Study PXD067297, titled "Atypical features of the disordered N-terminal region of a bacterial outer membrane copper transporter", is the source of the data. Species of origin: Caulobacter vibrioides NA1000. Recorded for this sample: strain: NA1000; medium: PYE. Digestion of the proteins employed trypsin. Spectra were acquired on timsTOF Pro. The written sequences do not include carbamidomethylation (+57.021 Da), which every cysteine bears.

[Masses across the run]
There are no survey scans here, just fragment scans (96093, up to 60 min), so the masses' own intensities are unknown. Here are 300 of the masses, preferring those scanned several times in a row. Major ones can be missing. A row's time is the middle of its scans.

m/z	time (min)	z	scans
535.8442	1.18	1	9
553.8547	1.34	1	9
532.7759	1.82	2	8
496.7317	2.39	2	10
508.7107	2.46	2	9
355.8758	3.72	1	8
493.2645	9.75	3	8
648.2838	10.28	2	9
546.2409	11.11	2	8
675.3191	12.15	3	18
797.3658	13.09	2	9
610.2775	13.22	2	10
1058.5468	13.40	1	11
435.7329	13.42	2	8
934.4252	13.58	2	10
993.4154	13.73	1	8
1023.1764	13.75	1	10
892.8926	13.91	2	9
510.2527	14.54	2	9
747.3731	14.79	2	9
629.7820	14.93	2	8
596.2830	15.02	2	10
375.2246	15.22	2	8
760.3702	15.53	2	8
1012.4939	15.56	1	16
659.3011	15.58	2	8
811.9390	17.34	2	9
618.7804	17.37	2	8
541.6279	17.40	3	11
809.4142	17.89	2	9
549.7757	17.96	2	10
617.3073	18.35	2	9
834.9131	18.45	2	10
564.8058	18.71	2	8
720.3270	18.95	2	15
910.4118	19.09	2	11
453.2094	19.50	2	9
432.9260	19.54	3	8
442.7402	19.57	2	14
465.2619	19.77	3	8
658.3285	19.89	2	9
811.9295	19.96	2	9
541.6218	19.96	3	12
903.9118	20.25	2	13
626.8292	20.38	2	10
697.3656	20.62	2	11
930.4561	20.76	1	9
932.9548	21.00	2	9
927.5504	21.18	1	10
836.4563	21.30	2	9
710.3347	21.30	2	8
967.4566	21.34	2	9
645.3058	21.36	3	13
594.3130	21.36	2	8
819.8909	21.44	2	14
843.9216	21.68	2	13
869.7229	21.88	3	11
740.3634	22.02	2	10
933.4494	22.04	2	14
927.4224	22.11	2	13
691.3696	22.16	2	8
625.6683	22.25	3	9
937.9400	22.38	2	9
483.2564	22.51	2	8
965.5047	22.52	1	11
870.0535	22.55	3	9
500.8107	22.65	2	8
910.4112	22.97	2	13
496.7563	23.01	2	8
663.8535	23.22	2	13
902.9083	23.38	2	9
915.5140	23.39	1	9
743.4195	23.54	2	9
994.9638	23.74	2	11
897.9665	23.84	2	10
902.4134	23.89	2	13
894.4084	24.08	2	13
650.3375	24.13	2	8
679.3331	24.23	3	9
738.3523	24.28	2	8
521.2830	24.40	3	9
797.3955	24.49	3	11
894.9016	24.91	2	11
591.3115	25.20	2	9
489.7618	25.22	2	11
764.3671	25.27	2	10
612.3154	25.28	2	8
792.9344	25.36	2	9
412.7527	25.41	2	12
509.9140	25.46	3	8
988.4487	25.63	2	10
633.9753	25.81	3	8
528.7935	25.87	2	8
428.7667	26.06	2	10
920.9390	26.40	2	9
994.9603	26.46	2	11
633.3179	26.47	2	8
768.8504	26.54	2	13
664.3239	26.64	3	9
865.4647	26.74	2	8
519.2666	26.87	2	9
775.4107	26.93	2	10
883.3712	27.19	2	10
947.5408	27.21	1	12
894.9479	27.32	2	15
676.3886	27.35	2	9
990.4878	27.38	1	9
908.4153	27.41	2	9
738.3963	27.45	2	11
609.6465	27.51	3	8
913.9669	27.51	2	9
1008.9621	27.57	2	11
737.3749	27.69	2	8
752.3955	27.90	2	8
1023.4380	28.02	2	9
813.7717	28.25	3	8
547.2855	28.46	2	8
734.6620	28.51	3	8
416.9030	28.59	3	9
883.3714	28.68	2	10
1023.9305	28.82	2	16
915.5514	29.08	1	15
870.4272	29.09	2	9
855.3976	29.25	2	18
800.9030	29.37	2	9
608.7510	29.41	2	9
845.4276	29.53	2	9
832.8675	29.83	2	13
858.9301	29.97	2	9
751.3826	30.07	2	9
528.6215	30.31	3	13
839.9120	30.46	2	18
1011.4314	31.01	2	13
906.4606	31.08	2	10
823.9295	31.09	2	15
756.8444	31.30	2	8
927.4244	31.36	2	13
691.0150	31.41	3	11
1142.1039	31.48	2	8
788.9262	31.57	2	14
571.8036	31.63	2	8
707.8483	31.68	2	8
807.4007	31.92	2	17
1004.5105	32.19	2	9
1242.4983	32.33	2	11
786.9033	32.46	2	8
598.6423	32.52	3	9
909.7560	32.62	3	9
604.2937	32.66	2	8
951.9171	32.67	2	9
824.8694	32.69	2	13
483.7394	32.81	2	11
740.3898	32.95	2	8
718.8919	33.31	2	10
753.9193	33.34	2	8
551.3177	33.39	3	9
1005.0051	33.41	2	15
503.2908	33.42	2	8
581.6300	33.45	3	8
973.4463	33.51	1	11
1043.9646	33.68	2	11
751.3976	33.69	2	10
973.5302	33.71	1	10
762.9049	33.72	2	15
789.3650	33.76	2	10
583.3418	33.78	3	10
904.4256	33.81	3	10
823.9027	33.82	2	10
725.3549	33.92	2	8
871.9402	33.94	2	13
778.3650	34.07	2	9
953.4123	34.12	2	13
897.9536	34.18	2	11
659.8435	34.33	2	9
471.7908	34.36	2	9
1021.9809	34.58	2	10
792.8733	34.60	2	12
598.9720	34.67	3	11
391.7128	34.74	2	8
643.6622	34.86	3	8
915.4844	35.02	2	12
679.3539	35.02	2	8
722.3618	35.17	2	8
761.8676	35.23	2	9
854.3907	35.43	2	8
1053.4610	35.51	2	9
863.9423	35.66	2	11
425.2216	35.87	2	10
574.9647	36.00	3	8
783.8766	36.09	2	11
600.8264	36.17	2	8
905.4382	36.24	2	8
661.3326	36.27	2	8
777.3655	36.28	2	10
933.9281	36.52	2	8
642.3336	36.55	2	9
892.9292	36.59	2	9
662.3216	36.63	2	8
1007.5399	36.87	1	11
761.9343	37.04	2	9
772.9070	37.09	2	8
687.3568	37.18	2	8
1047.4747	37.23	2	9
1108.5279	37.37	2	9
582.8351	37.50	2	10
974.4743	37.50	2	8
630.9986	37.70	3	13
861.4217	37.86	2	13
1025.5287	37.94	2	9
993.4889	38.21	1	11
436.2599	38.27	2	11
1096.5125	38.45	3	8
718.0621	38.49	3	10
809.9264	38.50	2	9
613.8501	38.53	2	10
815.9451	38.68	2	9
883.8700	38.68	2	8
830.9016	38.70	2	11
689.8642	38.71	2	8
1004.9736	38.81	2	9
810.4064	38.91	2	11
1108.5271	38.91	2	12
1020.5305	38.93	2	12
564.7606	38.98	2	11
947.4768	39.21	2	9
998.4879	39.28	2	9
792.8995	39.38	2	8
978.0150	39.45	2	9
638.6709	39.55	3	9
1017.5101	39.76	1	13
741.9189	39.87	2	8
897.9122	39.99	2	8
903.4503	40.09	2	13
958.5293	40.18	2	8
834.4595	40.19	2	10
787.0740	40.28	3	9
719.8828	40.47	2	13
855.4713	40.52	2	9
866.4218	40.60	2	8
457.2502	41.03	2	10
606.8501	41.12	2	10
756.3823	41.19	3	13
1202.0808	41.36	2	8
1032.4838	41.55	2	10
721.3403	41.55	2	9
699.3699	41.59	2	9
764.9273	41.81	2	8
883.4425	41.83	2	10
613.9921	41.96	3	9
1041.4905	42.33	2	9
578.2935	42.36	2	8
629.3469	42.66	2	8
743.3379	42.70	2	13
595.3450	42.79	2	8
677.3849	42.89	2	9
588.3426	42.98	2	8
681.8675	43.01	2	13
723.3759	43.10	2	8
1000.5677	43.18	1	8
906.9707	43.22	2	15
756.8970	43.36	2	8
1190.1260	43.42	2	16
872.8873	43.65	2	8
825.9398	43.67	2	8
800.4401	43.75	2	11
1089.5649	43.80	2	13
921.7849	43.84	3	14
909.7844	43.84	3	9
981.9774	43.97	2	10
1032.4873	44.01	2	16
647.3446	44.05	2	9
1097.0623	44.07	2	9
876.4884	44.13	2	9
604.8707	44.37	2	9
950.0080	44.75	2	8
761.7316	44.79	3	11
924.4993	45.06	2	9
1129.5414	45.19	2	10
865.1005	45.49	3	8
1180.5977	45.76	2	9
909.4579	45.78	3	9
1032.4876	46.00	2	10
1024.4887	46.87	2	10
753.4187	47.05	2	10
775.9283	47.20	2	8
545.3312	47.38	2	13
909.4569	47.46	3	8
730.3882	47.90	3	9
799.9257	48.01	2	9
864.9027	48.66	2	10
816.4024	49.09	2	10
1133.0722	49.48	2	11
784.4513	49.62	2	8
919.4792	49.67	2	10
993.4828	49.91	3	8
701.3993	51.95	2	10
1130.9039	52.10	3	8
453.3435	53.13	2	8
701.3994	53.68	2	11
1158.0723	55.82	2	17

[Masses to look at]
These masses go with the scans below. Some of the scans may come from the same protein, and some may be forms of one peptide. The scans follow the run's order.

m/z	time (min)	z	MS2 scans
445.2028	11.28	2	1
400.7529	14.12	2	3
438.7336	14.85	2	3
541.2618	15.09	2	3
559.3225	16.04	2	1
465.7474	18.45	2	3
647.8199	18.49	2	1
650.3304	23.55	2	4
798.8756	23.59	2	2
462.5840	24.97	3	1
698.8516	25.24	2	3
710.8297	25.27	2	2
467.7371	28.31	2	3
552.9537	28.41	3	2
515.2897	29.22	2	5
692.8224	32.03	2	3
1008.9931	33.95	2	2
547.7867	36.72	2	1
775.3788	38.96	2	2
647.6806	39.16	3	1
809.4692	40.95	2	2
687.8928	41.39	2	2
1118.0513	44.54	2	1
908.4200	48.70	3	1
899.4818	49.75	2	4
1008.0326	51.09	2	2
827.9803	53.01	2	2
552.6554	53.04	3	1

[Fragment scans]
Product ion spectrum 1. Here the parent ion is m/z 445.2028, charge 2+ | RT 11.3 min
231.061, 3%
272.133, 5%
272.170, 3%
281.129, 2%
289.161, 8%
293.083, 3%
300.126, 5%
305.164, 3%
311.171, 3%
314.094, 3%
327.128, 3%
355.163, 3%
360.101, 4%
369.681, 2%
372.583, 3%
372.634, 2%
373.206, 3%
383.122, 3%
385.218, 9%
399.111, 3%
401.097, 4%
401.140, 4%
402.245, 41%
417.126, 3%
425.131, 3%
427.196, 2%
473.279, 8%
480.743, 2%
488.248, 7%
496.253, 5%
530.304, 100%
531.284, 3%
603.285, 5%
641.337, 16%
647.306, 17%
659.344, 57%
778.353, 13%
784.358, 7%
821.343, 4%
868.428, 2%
Fragment matches: 231.061: b2 | 272.133: y2-NH3 | 289.161: y2 | 360.101: b3 | 385.218: y3-NH3 | 399.111: b4-H2O | 402.245: y3 | 417.126: b4 | 473.279: y4 | 530.304: y5 | 641.337: y6-H2O | 659.344: y6
Match: DDEGALNR
Reliability: very strong

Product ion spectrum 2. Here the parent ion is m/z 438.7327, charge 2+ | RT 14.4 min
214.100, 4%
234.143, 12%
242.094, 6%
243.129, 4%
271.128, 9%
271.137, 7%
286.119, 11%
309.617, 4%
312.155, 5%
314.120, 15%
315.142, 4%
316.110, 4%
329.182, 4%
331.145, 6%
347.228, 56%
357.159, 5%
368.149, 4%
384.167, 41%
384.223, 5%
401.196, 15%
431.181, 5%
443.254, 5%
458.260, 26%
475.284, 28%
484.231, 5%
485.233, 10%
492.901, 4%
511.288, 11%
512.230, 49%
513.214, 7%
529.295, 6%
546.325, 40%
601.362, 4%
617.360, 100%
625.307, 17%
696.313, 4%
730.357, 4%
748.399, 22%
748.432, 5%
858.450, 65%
Fragment matches: 234.143: y2 | 242.094: b2-H2O | 314.120: b3-NH3 | 329.182: int(QLS) | 331.145: b3 | 347.228: y3 | 384.167: b4-H2O | 384.223: int(AAQL) | 458.260: y4-NH3 | 475.284: y4 | 512.230: b5-H2O | 513.214: b5-NH3 | 529.295: y5-NH3 | 546.325: y5 | 617.360: y6 | 625.307: b6-H2O | 730.357: b7 | 748.399: y7
Match: QMAAQLSK
Reliability: very strong

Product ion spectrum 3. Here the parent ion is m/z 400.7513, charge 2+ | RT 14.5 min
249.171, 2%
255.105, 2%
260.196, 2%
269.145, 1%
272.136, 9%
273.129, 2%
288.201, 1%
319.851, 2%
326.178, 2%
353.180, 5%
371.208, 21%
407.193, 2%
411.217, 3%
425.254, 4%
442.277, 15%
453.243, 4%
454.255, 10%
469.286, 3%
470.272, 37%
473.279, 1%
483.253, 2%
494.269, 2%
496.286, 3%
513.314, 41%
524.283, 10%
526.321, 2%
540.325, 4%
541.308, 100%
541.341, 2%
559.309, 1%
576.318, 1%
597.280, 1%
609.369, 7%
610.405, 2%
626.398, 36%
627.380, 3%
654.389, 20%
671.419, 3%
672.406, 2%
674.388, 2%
Fragment matches: 255.105: b2-NH3 | 260.196: y2 | 272.136: b2 | 371.208: b3 | 442.277: a4 | 453.243: b4-NH3 | 470.272: b4 | 513.314: a5 | 524.283: b5-NH3 | 541.308: b5 | 626.398: y6-H2O | 627.380: y6-NH3 | 654.389: b6
Match: RDVVAIK
Reliability: moderate

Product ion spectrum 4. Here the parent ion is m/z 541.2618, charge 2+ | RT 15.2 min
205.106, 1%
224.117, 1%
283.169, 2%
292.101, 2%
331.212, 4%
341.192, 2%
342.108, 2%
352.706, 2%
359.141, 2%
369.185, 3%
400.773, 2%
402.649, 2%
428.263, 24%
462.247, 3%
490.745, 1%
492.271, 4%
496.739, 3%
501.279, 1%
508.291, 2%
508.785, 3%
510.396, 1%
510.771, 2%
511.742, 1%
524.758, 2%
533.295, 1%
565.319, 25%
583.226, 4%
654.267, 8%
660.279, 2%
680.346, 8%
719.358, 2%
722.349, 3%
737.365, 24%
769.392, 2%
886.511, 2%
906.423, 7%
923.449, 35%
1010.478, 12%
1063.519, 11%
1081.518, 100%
Fragment matches: 283.169: y5^2+ | 331.212: y3 | 369.185: y7^2+ | 428.263: y4 | 496.739: y9-H2O^2+ | 565.319: y5 | 654.267: b6 | 680.346: y6 | 719.358: y7-H2O | 737.365: y7 | 906.423: y8-NH3 | 923.449: y8 | 1010.478: y9 | 1081.518: prec
Match: ASWGDHPVGR
Reliability: very strong

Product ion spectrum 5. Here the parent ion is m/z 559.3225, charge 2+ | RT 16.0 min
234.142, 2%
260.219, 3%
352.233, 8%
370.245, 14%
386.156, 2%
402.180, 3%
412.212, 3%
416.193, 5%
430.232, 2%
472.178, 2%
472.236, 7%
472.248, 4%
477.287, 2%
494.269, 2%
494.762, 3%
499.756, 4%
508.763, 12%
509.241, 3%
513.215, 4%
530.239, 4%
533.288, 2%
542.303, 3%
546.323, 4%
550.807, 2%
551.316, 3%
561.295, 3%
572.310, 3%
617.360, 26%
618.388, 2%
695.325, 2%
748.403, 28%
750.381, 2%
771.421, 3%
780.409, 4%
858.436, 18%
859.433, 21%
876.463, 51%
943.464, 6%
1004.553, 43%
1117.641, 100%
Relative to scan 2, this peptide measures about 241.18 Da heavier. Recurring here: that scan's y2, y5, y6 and y7.
Fragment matches: 234.142: y2 | 352.233: b3-H2O | 370.245: b3 | 402.180: int(QMAA) | 494.269: y9-NH3^2+ | 546.323: y5 | 550.807: prec-NH3^2+ | 617.360: y6 | 748.403: y7 | 771.421: b7 | 859.433: y8-NH3 | 876.463: y8 | 1004.553: y9 | 1117.641: prec
Match: LKQMAAQLSK
Reliability: very strong

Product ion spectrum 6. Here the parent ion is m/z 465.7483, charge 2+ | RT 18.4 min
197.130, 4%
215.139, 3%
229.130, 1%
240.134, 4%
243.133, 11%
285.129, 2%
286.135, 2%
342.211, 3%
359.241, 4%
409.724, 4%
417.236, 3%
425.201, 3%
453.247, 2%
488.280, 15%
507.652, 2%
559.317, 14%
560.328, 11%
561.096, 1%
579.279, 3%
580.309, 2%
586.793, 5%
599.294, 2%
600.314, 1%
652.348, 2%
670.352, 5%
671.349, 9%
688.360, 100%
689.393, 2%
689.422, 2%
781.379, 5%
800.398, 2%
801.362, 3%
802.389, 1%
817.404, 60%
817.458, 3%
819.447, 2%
Fragment matches: 215.139: a2 | 229.130: y2-NH3 | 243.133: b2 | 342.211: y3-NH3 | 359.241: y3 | 425.201: b4-H2O | 488.280: y4 | 559.317: y5 | 670.352: y6-H2O | 688.360: y6 | 817.404: y7
Match: IEEAELAR
Reliability: very strong

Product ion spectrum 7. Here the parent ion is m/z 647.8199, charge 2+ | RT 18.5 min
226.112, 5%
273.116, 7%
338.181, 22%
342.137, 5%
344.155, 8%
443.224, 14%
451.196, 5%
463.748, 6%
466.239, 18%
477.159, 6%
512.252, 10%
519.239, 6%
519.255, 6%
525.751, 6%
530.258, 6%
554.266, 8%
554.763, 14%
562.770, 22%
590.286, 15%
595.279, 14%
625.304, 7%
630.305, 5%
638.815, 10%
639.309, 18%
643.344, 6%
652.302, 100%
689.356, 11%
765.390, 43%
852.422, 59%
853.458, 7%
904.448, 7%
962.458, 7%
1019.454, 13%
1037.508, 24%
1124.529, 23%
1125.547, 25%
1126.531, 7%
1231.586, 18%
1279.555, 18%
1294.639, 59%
Fragment matches: 338.181: y2 | 443.224: b5 | 466.239: y3 | 512.252: b6-H2O | 519.255: y9^2+ | 530.258: b6 | 554.266: y10-NH3^2+ | 562.770: y10^2+ | 595.279: y4 | 638.815: prec-H2O^2+ | 639.309: prec-NH3^2+ | 643.344: b7 | 652.302: y5 | 765.390: y6 | 852.422: y7 | 962.458: y8-H2O | 1037.508: y9 | 1124.529: y10 | 1294.639: prec
Match: AVSGQSIGEQYR
Reliability: very strong

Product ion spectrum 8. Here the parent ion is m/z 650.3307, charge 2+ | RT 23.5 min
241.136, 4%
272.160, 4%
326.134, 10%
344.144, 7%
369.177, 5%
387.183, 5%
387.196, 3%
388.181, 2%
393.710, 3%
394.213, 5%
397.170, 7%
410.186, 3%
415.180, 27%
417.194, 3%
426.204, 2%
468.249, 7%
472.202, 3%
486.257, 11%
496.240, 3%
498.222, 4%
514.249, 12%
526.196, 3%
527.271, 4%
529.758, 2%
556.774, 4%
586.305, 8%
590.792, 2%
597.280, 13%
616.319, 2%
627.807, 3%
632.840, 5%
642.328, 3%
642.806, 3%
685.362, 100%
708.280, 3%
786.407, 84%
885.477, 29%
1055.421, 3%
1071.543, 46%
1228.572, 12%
Fragment matches: 272.160: int(AVT) | 326.134: b3-H2O | 344.144: b3 | 393.710: y7^2+ | 397.170: b4-H2O | 415.180: b4 | 486.257: a5 | 496.240: b5-H2O | 514.249: b5 | 527.271: y10-H2O^2+ | 597.280: b6-H2O | 685.362: y6 | 786.407: y7 | 885.477: y8 | 1071.543: y10
Match: EVDAVTPQDVAR
Reliability: strong

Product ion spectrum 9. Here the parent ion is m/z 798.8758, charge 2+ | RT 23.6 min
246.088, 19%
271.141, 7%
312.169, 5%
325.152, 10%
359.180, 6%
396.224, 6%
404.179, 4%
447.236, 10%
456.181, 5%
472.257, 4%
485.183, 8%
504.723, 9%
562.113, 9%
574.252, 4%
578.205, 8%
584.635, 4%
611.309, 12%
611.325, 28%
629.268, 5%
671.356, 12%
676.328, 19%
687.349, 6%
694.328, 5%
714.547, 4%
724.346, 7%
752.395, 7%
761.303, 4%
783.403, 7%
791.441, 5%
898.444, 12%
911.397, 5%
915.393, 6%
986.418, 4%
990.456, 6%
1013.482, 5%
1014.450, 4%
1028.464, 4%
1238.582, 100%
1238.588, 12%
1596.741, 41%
Fragment matches: 246.088: b3 | 312.169: y3-NH3 | 359.180: b4 | 611.325: y6 | 676.328: y13^2+ | 783.403: y8 | 898.444: y9 | 915.393: b9 | 986.418: b10 | 1013.482: y10 | 1238.582: y12 | 1596.741: prec
Match: GGMLPQDDTAPGQRPG
Reliability: strong

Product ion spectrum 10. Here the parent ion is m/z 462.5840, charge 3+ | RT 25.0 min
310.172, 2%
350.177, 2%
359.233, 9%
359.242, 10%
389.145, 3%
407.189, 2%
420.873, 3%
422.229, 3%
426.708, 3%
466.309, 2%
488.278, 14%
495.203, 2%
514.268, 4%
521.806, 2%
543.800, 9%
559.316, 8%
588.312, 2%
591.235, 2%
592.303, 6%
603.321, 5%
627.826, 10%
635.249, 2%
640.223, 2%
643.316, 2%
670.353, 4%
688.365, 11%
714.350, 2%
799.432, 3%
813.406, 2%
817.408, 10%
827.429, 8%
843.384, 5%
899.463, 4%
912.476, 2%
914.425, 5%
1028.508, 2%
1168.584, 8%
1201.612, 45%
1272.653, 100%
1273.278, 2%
Compared with scan 6, this peptide measures about 455.25 Da heavier. The peaks in common include scan 6's y3, y4, y5, y6 and y7.
Fragment matches: 359.242: y3 | 488.278: y4 | 543.800: y9^2+ | 559.316: y5 | 592.303: y10-H2O^2+ | 627.826: y11-H2O^2+ | 670.353: y6-H2O | 688.365: y6 | 799.432: a7 | 817.408: y7 | 827.429: b7 | 912.476: y8-H2O | 1201.612: y10 | 1272.653: y11
Match: LADRIEEAELAR
Reliability: very strong

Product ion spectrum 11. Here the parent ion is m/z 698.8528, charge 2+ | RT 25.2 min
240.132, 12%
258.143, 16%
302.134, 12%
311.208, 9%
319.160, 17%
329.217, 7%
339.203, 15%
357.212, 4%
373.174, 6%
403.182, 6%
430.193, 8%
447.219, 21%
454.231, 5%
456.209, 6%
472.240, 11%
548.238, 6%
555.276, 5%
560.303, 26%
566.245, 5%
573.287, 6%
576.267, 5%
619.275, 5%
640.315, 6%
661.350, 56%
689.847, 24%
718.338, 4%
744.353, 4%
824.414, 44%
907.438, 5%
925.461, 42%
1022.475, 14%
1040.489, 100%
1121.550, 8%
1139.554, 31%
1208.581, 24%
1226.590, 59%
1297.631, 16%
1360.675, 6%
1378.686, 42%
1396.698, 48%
Fragment matches: 240.132: b3-H2O | 258.143: b3 | 302.134: y3-NH3 | 319.160: y3 | 329.217: a4 | 339.203: b4-H2O | 357.212: b4 | 373.174: int(ASVD) | 403.182: int(SVDT) | 430.193: y4-NH3 | 447.219: y4 | 454.231: b5-H2O | 472.240: b5 | 555.276: b6-H2O | 560.303: y5 | 573.287: b6 | 640.315: y12-H2O^2+ | 661.350: y6 | 689.847: prec-H2O^2+ | 718.338: b7-H2O | 824.414: y7 | 925.461: y8 | 1022.475: y9-H2O | 1040.489: y9 | 1121.550: y10-H2O | 1139.554: y10 | 1208.581: y11-H2O | 1226.590: y11 | 1297.631: y12 | 1396.698: prec
Match: VASVDTYTLQDGK
Reliability: very strong

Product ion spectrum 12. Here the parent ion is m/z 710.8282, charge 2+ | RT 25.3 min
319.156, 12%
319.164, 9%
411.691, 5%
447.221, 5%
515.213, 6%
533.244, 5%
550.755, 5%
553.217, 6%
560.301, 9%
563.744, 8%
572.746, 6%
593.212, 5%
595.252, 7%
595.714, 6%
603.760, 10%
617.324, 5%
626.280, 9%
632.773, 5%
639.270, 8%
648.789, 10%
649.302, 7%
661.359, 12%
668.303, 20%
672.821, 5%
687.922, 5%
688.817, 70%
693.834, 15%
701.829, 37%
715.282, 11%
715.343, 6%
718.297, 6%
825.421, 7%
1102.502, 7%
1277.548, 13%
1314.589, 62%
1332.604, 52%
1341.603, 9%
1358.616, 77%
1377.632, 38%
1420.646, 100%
Fragment matches: 319.164: y3 | 447.221: y4 | 560.301: y5 | 661.359: y6 | 701.829: prec-H2O^2+ | 1102.502: b10
Match: VASVDTYTLQDGK with an aluminium ion in place of three protons (+23.958 Da); the site is not settled
Reliability: weak

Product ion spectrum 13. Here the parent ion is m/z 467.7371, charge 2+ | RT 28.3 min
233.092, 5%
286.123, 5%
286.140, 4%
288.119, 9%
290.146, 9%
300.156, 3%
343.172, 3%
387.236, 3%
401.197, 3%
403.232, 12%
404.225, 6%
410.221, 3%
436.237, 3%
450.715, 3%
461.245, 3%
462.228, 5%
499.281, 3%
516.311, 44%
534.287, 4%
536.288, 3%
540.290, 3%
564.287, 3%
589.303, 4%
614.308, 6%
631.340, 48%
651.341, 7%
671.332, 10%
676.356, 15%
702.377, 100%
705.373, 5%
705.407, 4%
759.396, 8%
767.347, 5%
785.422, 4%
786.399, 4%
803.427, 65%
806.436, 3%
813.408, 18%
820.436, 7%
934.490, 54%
Fragment matches: 233.092: b2 | 286.123: b3-H2O | 288.119: int(TAD) | 290.146: y2 | 300.156: int(ADI) | 403.232: y3 | 499.281: y4-NH3 | 516.311: y4 | 614.308: y5-NH3 | 631.340: y5 | 702.377: y6 | 785.422: y7-H2O | 786.399: y7-NH3 | 803.427: y7
Match: MTADILDR
Reliability: very strong

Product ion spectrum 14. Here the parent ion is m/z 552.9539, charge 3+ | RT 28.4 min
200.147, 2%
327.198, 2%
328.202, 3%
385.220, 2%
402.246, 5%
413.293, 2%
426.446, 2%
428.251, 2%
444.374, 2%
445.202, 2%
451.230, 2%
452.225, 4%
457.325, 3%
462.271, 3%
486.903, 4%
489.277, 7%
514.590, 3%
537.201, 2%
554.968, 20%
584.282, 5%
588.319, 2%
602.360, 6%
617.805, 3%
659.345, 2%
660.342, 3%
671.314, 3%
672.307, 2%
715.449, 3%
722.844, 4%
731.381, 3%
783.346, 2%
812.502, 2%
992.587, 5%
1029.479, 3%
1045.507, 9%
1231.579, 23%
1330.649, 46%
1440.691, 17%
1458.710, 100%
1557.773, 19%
Fragment matches: 327.198: b3 | 385.220: y3-NH3 | 402.246: y3 | 445.202: y8^2+ | 659.345: y6 | 1045.507: y9 | 1231.579: y10 | 1330.649: y11 | 1440.691: y12-H2O | 1458.710: y12 | 1557.773: y13
Match: VVQVWRDDEGALNR
Reliability: very strong

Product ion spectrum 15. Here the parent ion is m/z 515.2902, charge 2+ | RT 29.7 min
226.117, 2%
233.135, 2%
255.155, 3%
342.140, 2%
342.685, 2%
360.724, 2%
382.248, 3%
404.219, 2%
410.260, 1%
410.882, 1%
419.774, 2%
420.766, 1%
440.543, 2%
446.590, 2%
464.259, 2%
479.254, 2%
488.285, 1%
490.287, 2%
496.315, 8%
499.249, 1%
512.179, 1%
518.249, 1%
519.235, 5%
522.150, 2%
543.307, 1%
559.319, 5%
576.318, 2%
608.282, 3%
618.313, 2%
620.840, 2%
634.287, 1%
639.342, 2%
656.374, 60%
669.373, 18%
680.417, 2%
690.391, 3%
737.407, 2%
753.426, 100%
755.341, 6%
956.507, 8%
Fragment matches: 488.285: y4 | 559.319: y5 | 639.342: y6-NH3 | 656.374: y6 | 753.426: y7
Match: LYPPAELAR
Reliability: very strong

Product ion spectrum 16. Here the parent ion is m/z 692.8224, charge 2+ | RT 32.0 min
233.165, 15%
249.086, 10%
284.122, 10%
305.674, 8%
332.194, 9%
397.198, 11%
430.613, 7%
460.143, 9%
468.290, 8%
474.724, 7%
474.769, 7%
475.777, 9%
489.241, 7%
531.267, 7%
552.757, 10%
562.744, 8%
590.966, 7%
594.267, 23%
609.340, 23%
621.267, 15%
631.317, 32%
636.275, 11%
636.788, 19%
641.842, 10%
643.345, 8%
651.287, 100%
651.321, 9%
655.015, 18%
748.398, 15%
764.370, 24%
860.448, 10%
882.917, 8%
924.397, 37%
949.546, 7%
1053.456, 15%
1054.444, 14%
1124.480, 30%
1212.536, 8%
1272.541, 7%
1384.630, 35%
Fragment matches: 233.165: a2 | 332.194: b3 | 562.744: y11^2+ | 594.267: y6 | 621.267: b5 | 636.275: y12^2+ | 651.287: y7 | 764.370: y8 | 924.397: y9 | 1053.456: y10 | 1124.480: y11 | 1384.630: prec
Match: IFAECLGGGMSSR
Reliability: very strong

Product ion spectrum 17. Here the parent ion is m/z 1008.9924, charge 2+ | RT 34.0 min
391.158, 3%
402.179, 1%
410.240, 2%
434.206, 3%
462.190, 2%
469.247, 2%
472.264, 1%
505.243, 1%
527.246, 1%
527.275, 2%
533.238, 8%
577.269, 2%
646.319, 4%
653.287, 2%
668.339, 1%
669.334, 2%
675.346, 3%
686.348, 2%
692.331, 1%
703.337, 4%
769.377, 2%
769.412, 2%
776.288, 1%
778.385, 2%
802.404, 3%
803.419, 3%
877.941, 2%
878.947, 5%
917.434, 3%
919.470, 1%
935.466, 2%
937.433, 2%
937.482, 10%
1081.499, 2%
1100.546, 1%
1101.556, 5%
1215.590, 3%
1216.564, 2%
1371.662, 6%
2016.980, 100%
Fragment matches: 391.158: b3 | 462.190: b4 | 469.247: y9^2+ | 505.243: a5 | 533.238: b5 | 646.319: b6 | 668.339: y6 | 675.346: a7 | 686.348: y13^2+ | 703.337: b7 | 769.377: y15-H2O^2+ | 778.385: y15^2+ | 802.404: b8 | 877.941: y17^2+ | 917.434: b9 | 919.470: y9-H2O | 935.466: y18^2+ | 937.482: y9 | 1100.546: y10 | 1215.590: y11 | 1371.662: y13 | 2016.980: prec
Match: FDQAALGVDYPATAAVHDR
Reliability: very strong

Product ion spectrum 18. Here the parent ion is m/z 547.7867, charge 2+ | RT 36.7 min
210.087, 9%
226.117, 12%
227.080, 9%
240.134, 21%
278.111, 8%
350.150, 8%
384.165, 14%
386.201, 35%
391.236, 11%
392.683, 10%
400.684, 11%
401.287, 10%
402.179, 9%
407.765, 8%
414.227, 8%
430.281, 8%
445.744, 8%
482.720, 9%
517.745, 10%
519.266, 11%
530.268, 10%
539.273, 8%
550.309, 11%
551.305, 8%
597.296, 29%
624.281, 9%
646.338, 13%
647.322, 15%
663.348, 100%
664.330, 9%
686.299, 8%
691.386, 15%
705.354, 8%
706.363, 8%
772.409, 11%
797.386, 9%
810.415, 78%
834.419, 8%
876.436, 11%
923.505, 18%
Fragment matches: 386.201: int(NSAI) | 391.236: y3 | 539.273: prec-NH3^2+ | 663.348: y6 | 810.415: y7 | 923.505: y8
Match: GNLFNSAIMK
Reliability: very strong

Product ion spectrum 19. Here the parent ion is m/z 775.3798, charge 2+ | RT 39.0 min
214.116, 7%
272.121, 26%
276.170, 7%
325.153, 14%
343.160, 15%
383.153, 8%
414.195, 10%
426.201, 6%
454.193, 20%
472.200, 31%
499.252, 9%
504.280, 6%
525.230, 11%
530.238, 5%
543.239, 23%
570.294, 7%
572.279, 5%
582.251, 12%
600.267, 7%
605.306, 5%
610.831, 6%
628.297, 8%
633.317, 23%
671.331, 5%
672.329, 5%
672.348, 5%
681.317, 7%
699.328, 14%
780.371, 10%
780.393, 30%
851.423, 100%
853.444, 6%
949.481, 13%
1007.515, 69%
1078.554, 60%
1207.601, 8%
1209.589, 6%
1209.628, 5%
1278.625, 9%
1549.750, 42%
Fragment matches: 214.116: int(AAA) | 272.121: b3 | 276.170: y2 | 325.153: b4-H2O | 343.160: b4 | 454.193: b5-H2O | 472.200: b5 | 504.280: y4 | 525.230: b6-H2O | 543.239: b6 | 582.251: b7-H2O | 600.267: b7 | 633.317: y5 | 671.331: a8 | 681.317: b8-H2O | 699.328: b8 | 780.393: y6 | 851.423: y7 | 1007.515: y9 | 1078.554: y10 | 1207.601: y11 | 1278.625: y12 | 1549.750: prec
Match: EAAAEAGVAFEDLTR
Reliability: very strong

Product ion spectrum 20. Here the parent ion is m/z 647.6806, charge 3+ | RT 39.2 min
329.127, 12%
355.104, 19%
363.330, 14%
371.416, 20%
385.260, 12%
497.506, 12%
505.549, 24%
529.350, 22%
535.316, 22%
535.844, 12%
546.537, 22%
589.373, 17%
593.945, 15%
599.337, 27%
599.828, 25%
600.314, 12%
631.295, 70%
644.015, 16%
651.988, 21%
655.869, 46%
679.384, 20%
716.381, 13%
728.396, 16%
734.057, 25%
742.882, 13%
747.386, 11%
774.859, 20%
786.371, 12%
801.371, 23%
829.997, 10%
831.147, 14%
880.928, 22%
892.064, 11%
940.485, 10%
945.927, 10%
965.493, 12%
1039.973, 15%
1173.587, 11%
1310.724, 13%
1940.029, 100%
Fragment matches: 599.337: b10^2+ | 631.295: y6 | 655.869: b11^2+ | 1310.724: b11
Match: KLEQAHLVFMLPACGAR
Reliability: weak

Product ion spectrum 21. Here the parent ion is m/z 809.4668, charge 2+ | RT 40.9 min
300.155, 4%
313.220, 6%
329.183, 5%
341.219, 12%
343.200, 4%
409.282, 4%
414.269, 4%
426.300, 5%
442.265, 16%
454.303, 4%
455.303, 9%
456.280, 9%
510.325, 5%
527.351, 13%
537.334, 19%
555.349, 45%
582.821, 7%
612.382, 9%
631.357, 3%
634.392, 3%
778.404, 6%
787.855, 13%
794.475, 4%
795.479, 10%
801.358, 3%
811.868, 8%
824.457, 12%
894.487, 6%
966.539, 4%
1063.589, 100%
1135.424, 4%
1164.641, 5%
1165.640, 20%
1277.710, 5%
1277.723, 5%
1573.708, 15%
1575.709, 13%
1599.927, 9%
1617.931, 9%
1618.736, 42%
Fragment matches: 341.219: b4 | 454.303: b5 | 527.351: a6 | 537.334: b6-H2O | 555.349: b6 | 582.821: y12^2+ | 612.382: y6 | 634.392: b7-H2O | 794.475: b9 | 824.457: y8 | 966.539: y10 | 1063.589: y11 | 1164.641: y12 | 1277.723: y13 | 1617.931: prec
Match: GAVILTPAAPDPVAVAR
Reliability: strong

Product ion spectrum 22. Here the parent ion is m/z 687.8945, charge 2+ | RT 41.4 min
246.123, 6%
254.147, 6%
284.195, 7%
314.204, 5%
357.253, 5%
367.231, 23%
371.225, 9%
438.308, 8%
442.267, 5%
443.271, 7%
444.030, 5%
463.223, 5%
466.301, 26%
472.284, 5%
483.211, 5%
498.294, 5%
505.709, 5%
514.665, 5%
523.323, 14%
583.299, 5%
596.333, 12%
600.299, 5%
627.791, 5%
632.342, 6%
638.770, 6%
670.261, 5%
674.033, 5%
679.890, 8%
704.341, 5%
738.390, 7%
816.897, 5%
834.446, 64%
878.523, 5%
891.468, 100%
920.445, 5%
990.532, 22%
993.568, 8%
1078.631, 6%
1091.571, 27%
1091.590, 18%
Fragment matches: 284.195: b3 | 367.231: b4-H2O | 466.301: b5-H2O | 523.323: b6-H2O | 834.446: y8 | 891.468: y9 | 990.532: y10 | 1091.590: y11
Match: IAVTVGPGSFTGLR
Reliability: strong

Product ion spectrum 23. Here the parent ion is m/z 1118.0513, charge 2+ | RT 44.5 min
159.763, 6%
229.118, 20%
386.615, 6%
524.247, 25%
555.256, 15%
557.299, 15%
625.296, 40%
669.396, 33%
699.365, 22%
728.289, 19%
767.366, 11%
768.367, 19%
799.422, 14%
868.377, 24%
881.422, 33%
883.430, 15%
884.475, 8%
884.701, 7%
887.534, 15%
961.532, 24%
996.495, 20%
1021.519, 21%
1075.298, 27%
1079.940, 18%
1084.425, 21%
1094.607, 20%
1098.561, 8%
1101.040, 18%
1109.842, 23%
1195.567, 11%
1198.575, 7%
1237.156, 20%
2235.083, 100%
Fragment matches: 229.118: b2 | 524.247: y4 | 625.296: y5 | 767.366: y7 | 881.422: y8 | 1195.567: y12 | 2235.083: prec
Match: DIVEVIENQGGSINAATGYER
Reliability: strong

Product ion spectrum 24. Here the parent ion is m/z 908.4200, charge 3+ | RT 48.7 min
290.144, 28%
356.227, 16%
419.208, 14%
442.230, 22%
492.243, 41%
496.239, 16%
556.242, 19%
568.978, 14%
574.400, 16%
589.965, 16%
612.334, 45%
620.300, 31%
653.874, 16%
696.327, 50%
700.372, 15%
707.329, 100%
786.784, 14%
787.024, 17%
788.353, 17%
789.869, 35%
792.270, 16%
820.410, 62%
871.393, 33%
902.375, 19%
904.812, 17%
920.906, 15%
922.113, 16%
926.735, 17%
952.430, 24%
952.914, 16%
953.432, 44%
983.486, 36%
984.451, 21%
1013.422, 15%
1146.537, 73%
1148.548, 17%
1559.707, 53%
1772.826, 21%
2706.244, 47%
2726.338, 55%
Fragment matches: 290.144: y2 | 442.230: b5 | 492.243: y4 | 612.334: b7 | 620.300: y5 | 707.329: y6 | 820.410: y7 | 953.432: y15-H2O^2+ | 983.486: y8 | 1146.537: y9 | 1559.707: b15-H2O
Match: LGSPSAVSTFDNNTWYYISQTTDR
Reliability: strong

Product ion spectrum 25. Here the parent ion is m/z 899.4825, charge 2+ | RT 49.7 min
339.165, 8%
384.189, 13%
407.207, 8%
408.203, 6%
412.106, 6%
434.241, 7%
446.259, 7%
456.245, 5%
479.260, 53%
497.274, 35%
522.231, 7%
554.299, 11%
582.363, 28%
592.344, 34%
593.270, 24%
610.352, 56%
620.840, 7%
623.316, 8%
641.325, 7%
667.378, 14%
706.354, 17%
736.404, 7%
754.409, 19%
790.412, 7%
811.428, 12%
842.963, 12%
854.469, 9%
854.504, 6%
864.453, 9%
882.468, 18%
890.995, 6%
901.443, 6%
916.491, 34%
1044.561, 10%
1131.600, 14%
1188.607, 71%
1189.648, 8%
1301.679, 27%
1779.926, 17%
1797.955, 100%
Fragment matches: 384.189: b5 | 407.207: y3 | 479.260: b6-H2O | 497.274: b6 | 522.231: y4 | 582.363: a7 | 592.344: b7-H2O | 593.270: y5 | 610.352: b7 | 667.378: b8 | 706.354: y6 | 736.404: b9-H2O | 754.409: b9 | 811.428: b10 | 854.469: a11 | 864.453: b11-H2O | 882.468: b11 | 916.491: y8 | 1044.561: y10 | 1131.600: y11 | 1188.607: y12 | 1301.679: y13 | 1797.955: prec
Match: GGPATLIGSGAPLLADTMR
Reliability: very strong

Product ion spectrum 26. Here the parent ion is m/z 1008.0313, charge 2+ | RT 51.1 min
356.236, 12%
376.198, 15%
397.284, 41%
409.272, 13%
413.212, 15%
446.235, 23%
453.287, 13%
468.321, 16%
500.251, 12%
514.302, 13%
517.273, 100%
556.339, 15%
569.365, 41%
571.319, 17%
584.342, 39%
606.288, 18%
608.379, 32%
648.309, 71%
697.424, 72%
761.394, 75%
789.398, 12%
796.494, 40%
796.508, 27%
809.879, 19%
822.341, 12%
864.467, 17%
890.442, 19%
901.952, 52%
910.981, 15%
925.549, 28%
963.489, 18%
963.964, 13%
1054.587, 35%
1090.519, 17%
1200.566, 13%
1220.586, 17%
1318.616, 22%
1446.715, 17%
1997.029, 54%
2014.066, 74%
Fragment matches: 397.284: b4 | 446.235: y4 | 468.321: b5 | 500.251: y5-NH3 | 517.273: y5 | 569.365: b6 | 608.379: b7-H2O | 648.309: y6 | 697.424: b8 | 761.394: y7 | 796.494: b9 | 809.879: y16^2+ | 890.442: y8 | 901.952: y18^2+ | 925.549: b10 | 1054.587: b11 | 1090.519: y10 | 1318.616: y12 | 1446.715: y14
Match: LVIAATGAVEEAELMAAAER
Reliability: very strong

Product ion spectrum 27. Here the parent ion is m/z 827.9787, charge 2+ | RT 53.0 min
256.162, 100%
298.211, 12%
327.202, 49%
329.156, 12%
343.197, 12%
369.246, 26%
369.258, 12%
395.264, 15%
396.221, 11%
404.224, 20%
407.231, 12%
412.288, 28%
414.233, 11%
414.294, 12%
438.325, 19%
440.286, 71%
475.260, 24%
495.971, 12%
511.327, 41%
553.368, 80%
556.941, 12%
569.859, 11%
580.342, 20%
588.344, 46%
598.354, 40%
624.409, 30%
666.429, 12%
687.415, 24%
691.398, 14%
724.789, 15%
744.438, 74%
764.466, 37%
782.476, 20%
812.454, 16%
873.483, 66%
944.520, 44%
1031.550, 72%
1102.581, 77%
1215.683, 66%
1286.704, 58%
Fragment matches: 256.162: b3 | 298.211: int(ALI) | 343.197: int(AIAS) | 369.246: b4 | 404.224: y4 | 412.288: a5 | 440.286: b5 | 475.260: y5 | 553.368: b6 | 588.344: y6 | 624.409: b7 | 687.415: y7 | 691.398: y15-H2O^2+ | 744.438: y8 | 764.466: b9-H2O | 782.476: b9 | 873.483: y9 | 944.520: y10 | 1031.550: y11 | 1102.581: y12 | 1215.683: y13 | 1286.704: y14
Match: AALIAIASAEGVLASAAR
Reliability: very strong

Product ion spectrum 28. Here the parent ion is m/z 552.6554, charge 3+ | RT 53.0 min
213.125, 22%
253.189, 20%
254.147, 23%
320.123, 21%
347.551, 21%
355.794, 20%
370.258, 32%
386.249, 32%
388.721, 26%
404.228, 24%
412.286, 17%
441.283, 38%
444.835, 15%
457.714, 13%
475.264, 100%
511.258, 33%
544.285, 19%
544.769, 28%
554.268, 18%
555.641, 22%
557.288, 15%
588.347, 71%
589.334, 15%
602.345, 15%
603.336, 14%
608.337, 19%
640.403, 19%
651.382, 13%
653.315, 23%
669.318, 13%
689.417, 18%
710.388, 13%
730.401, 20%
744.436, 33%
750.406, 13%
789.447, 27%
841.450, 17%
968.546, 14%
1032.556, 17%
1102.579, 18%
Fragment matches: 404.228: y4 | 475.264: y5 | 588.347: y6 | 608.337: y13^2+ | 744.436: y8 | 968.546: b11 | 1102.579: y12
Match: AALIAIASAEGVLASAAR as its M+1 isotope
Reliability: strong

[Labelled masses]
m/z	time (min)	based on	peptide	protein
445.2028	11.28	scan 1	DDEGALNR	HTH tetR-type domain-containing protein (A0A0H3C4W5)
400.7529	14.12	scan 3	RDVVAIK (uncertain)	bamE, if the peptide is right
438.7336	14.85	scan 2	QMAAQLSK	HTH tetR-type domain-containing protein (A0A0H3C4W5)
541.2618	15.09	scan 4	ASWGDHPVGR	Zinc protease (A0A0H3CBS2)
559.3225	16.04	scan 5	LKQMAAQLSK	HTH tetR-type domain-containing protein (A0A0H3C4W5)
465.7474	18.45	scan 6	IEEAELAR	Zinc protease (A0A0H3CBS2)
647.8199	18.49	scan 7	AVSGQSIGEQYR	Dehydratase, IlvD/Edd family (Q9A8D3)
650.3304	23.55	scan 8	EVDAVTPQDVAR	Zinc protease (A0A0H3CBS2)
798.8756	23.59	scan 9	GGMLPQDDTAPGQRPG	bamE
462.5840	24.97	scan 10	LADRIEEAELAR	Zinc protease (A0A0H3CBS2)
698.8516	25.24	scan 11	VASVDTYTLQDGK	bamE
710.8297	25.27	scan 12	VASVDTYTLQDGK, carrying an aluminium ion in place of three protons (+23.958 Da) at an undetermined site (only a guess)	bamE, if the peptide is right
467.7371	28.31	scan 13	MTADILDR	HTH tetR-type domain-containing protein (A0A0H3C4W5)
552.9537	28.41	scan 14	VVQVWRDDEGALNR	HTH tetR-type domain-containing protein (A0A0H3C4W5)
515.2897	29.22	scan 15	LYPPAELAR	Zinc protease (A0A0H3CBS2)
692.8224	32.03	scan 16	IFAECLGGGMSSR	Zinc protease (A0A0H3CBS2)
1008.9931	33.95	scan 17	FDQAALGVDYPATAAVHDR	HTH tetR-type domain-containing protein (A0A0H3C4W5)
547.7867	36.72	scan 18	GNLFNSAIMK	Dehydratase, IlvD/Edd family (Q9A8D3)
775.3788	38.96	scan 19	EAAAEAGVAFEDLTR	tRNA threonylcarbamoyl adenosine modification protein, YeaZ family (A0A0H3C4D9)
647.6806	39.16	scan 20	KLEQAHLVFMLPACGAR (uncertain)	Zinc protease (A0A0H3CBS2), if the peptide is right
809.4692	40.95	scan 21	GAVILTPAAPDPVAVAR	tRNA threonylcarbamoyl adenosine modification protein, YeaZ family (A0A0H3C4D9)
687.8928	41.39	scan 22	IAVTVGPGSFTGLR	tRNA threonylcarbamoyl adenosine modification protein, YeaZ family (A0A0H3C4D9)
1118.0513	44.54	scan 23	DIVEVIENQGGSINAATGYER	Zinc protease (A0A0H3CBS2)
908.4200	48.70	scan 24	LGSPSAVSTFDNNTWYYISQTTDR	bamE
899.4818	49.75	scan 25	GGPATLIGSGAPLLADTMR	tRNA threonylcarbamoyl adenosine modification protein, YeaZ family (A0A0H3C4D9)
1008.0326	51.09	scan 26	LVIAATGAVEEAELMAAAER	Zinc protease (A0A0H3CBS2)
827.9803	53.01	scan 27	AALIAIASAEGVLASAAR	HTH tetR-type domain-containing protein (A0A0H3C4W5)
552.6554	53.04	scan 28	AALIAIASAEGVLASAAR as its M+1 isotope	HTH tetR-type domain-containing protein (A0A0H3C4W5)

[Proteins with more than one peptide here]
- Scans 1, 2, 5, 13, 14, 17, 27 and 28: 7 peptides of HTH tetR-type domain-containing protein (CCNA_00529, A0A0H3C4W5). These scans cover residues 1-8, 59-77, 94-111, 142-155 and 164-173 of its 178 residues.
- Scans 4, 6, 8, 10, 15, 16, 23 and 26: 8 peptides of Zinc protease (CCNA_03509, A0A0H3CBS2). These scans cover residues 64-84, 146-155, 185-204, 258-270, 323-334 and 367-387 of its 423 residues. Scan 20 may belong here too.
- Scans 7 and 18: 2 peptides of Dehydratase, IlvD/Edd family (CC_1421, Q9A8D3). These scans cover residues 351-362 and 390-399 of its 600 residues.
- Scans 9, 11 and 24: 3 peptides of Beta-barrel assembly machine (BAM) protein BamE (bamE, A0A0H3C826). These scans cover residues 54-77, 102-114 and 143-158 of its 160 residues. Scans 3 and 12 may belong here too.
- Scans 19, 21, 22 and 25: 4 peptides of tRNA threonylcarbamoyl adenosine modification protein, YeaZ family (CCNA_00057, A0A0H3C4D9). These scans cover residues 44-72 and 149-184 of its 211 residues.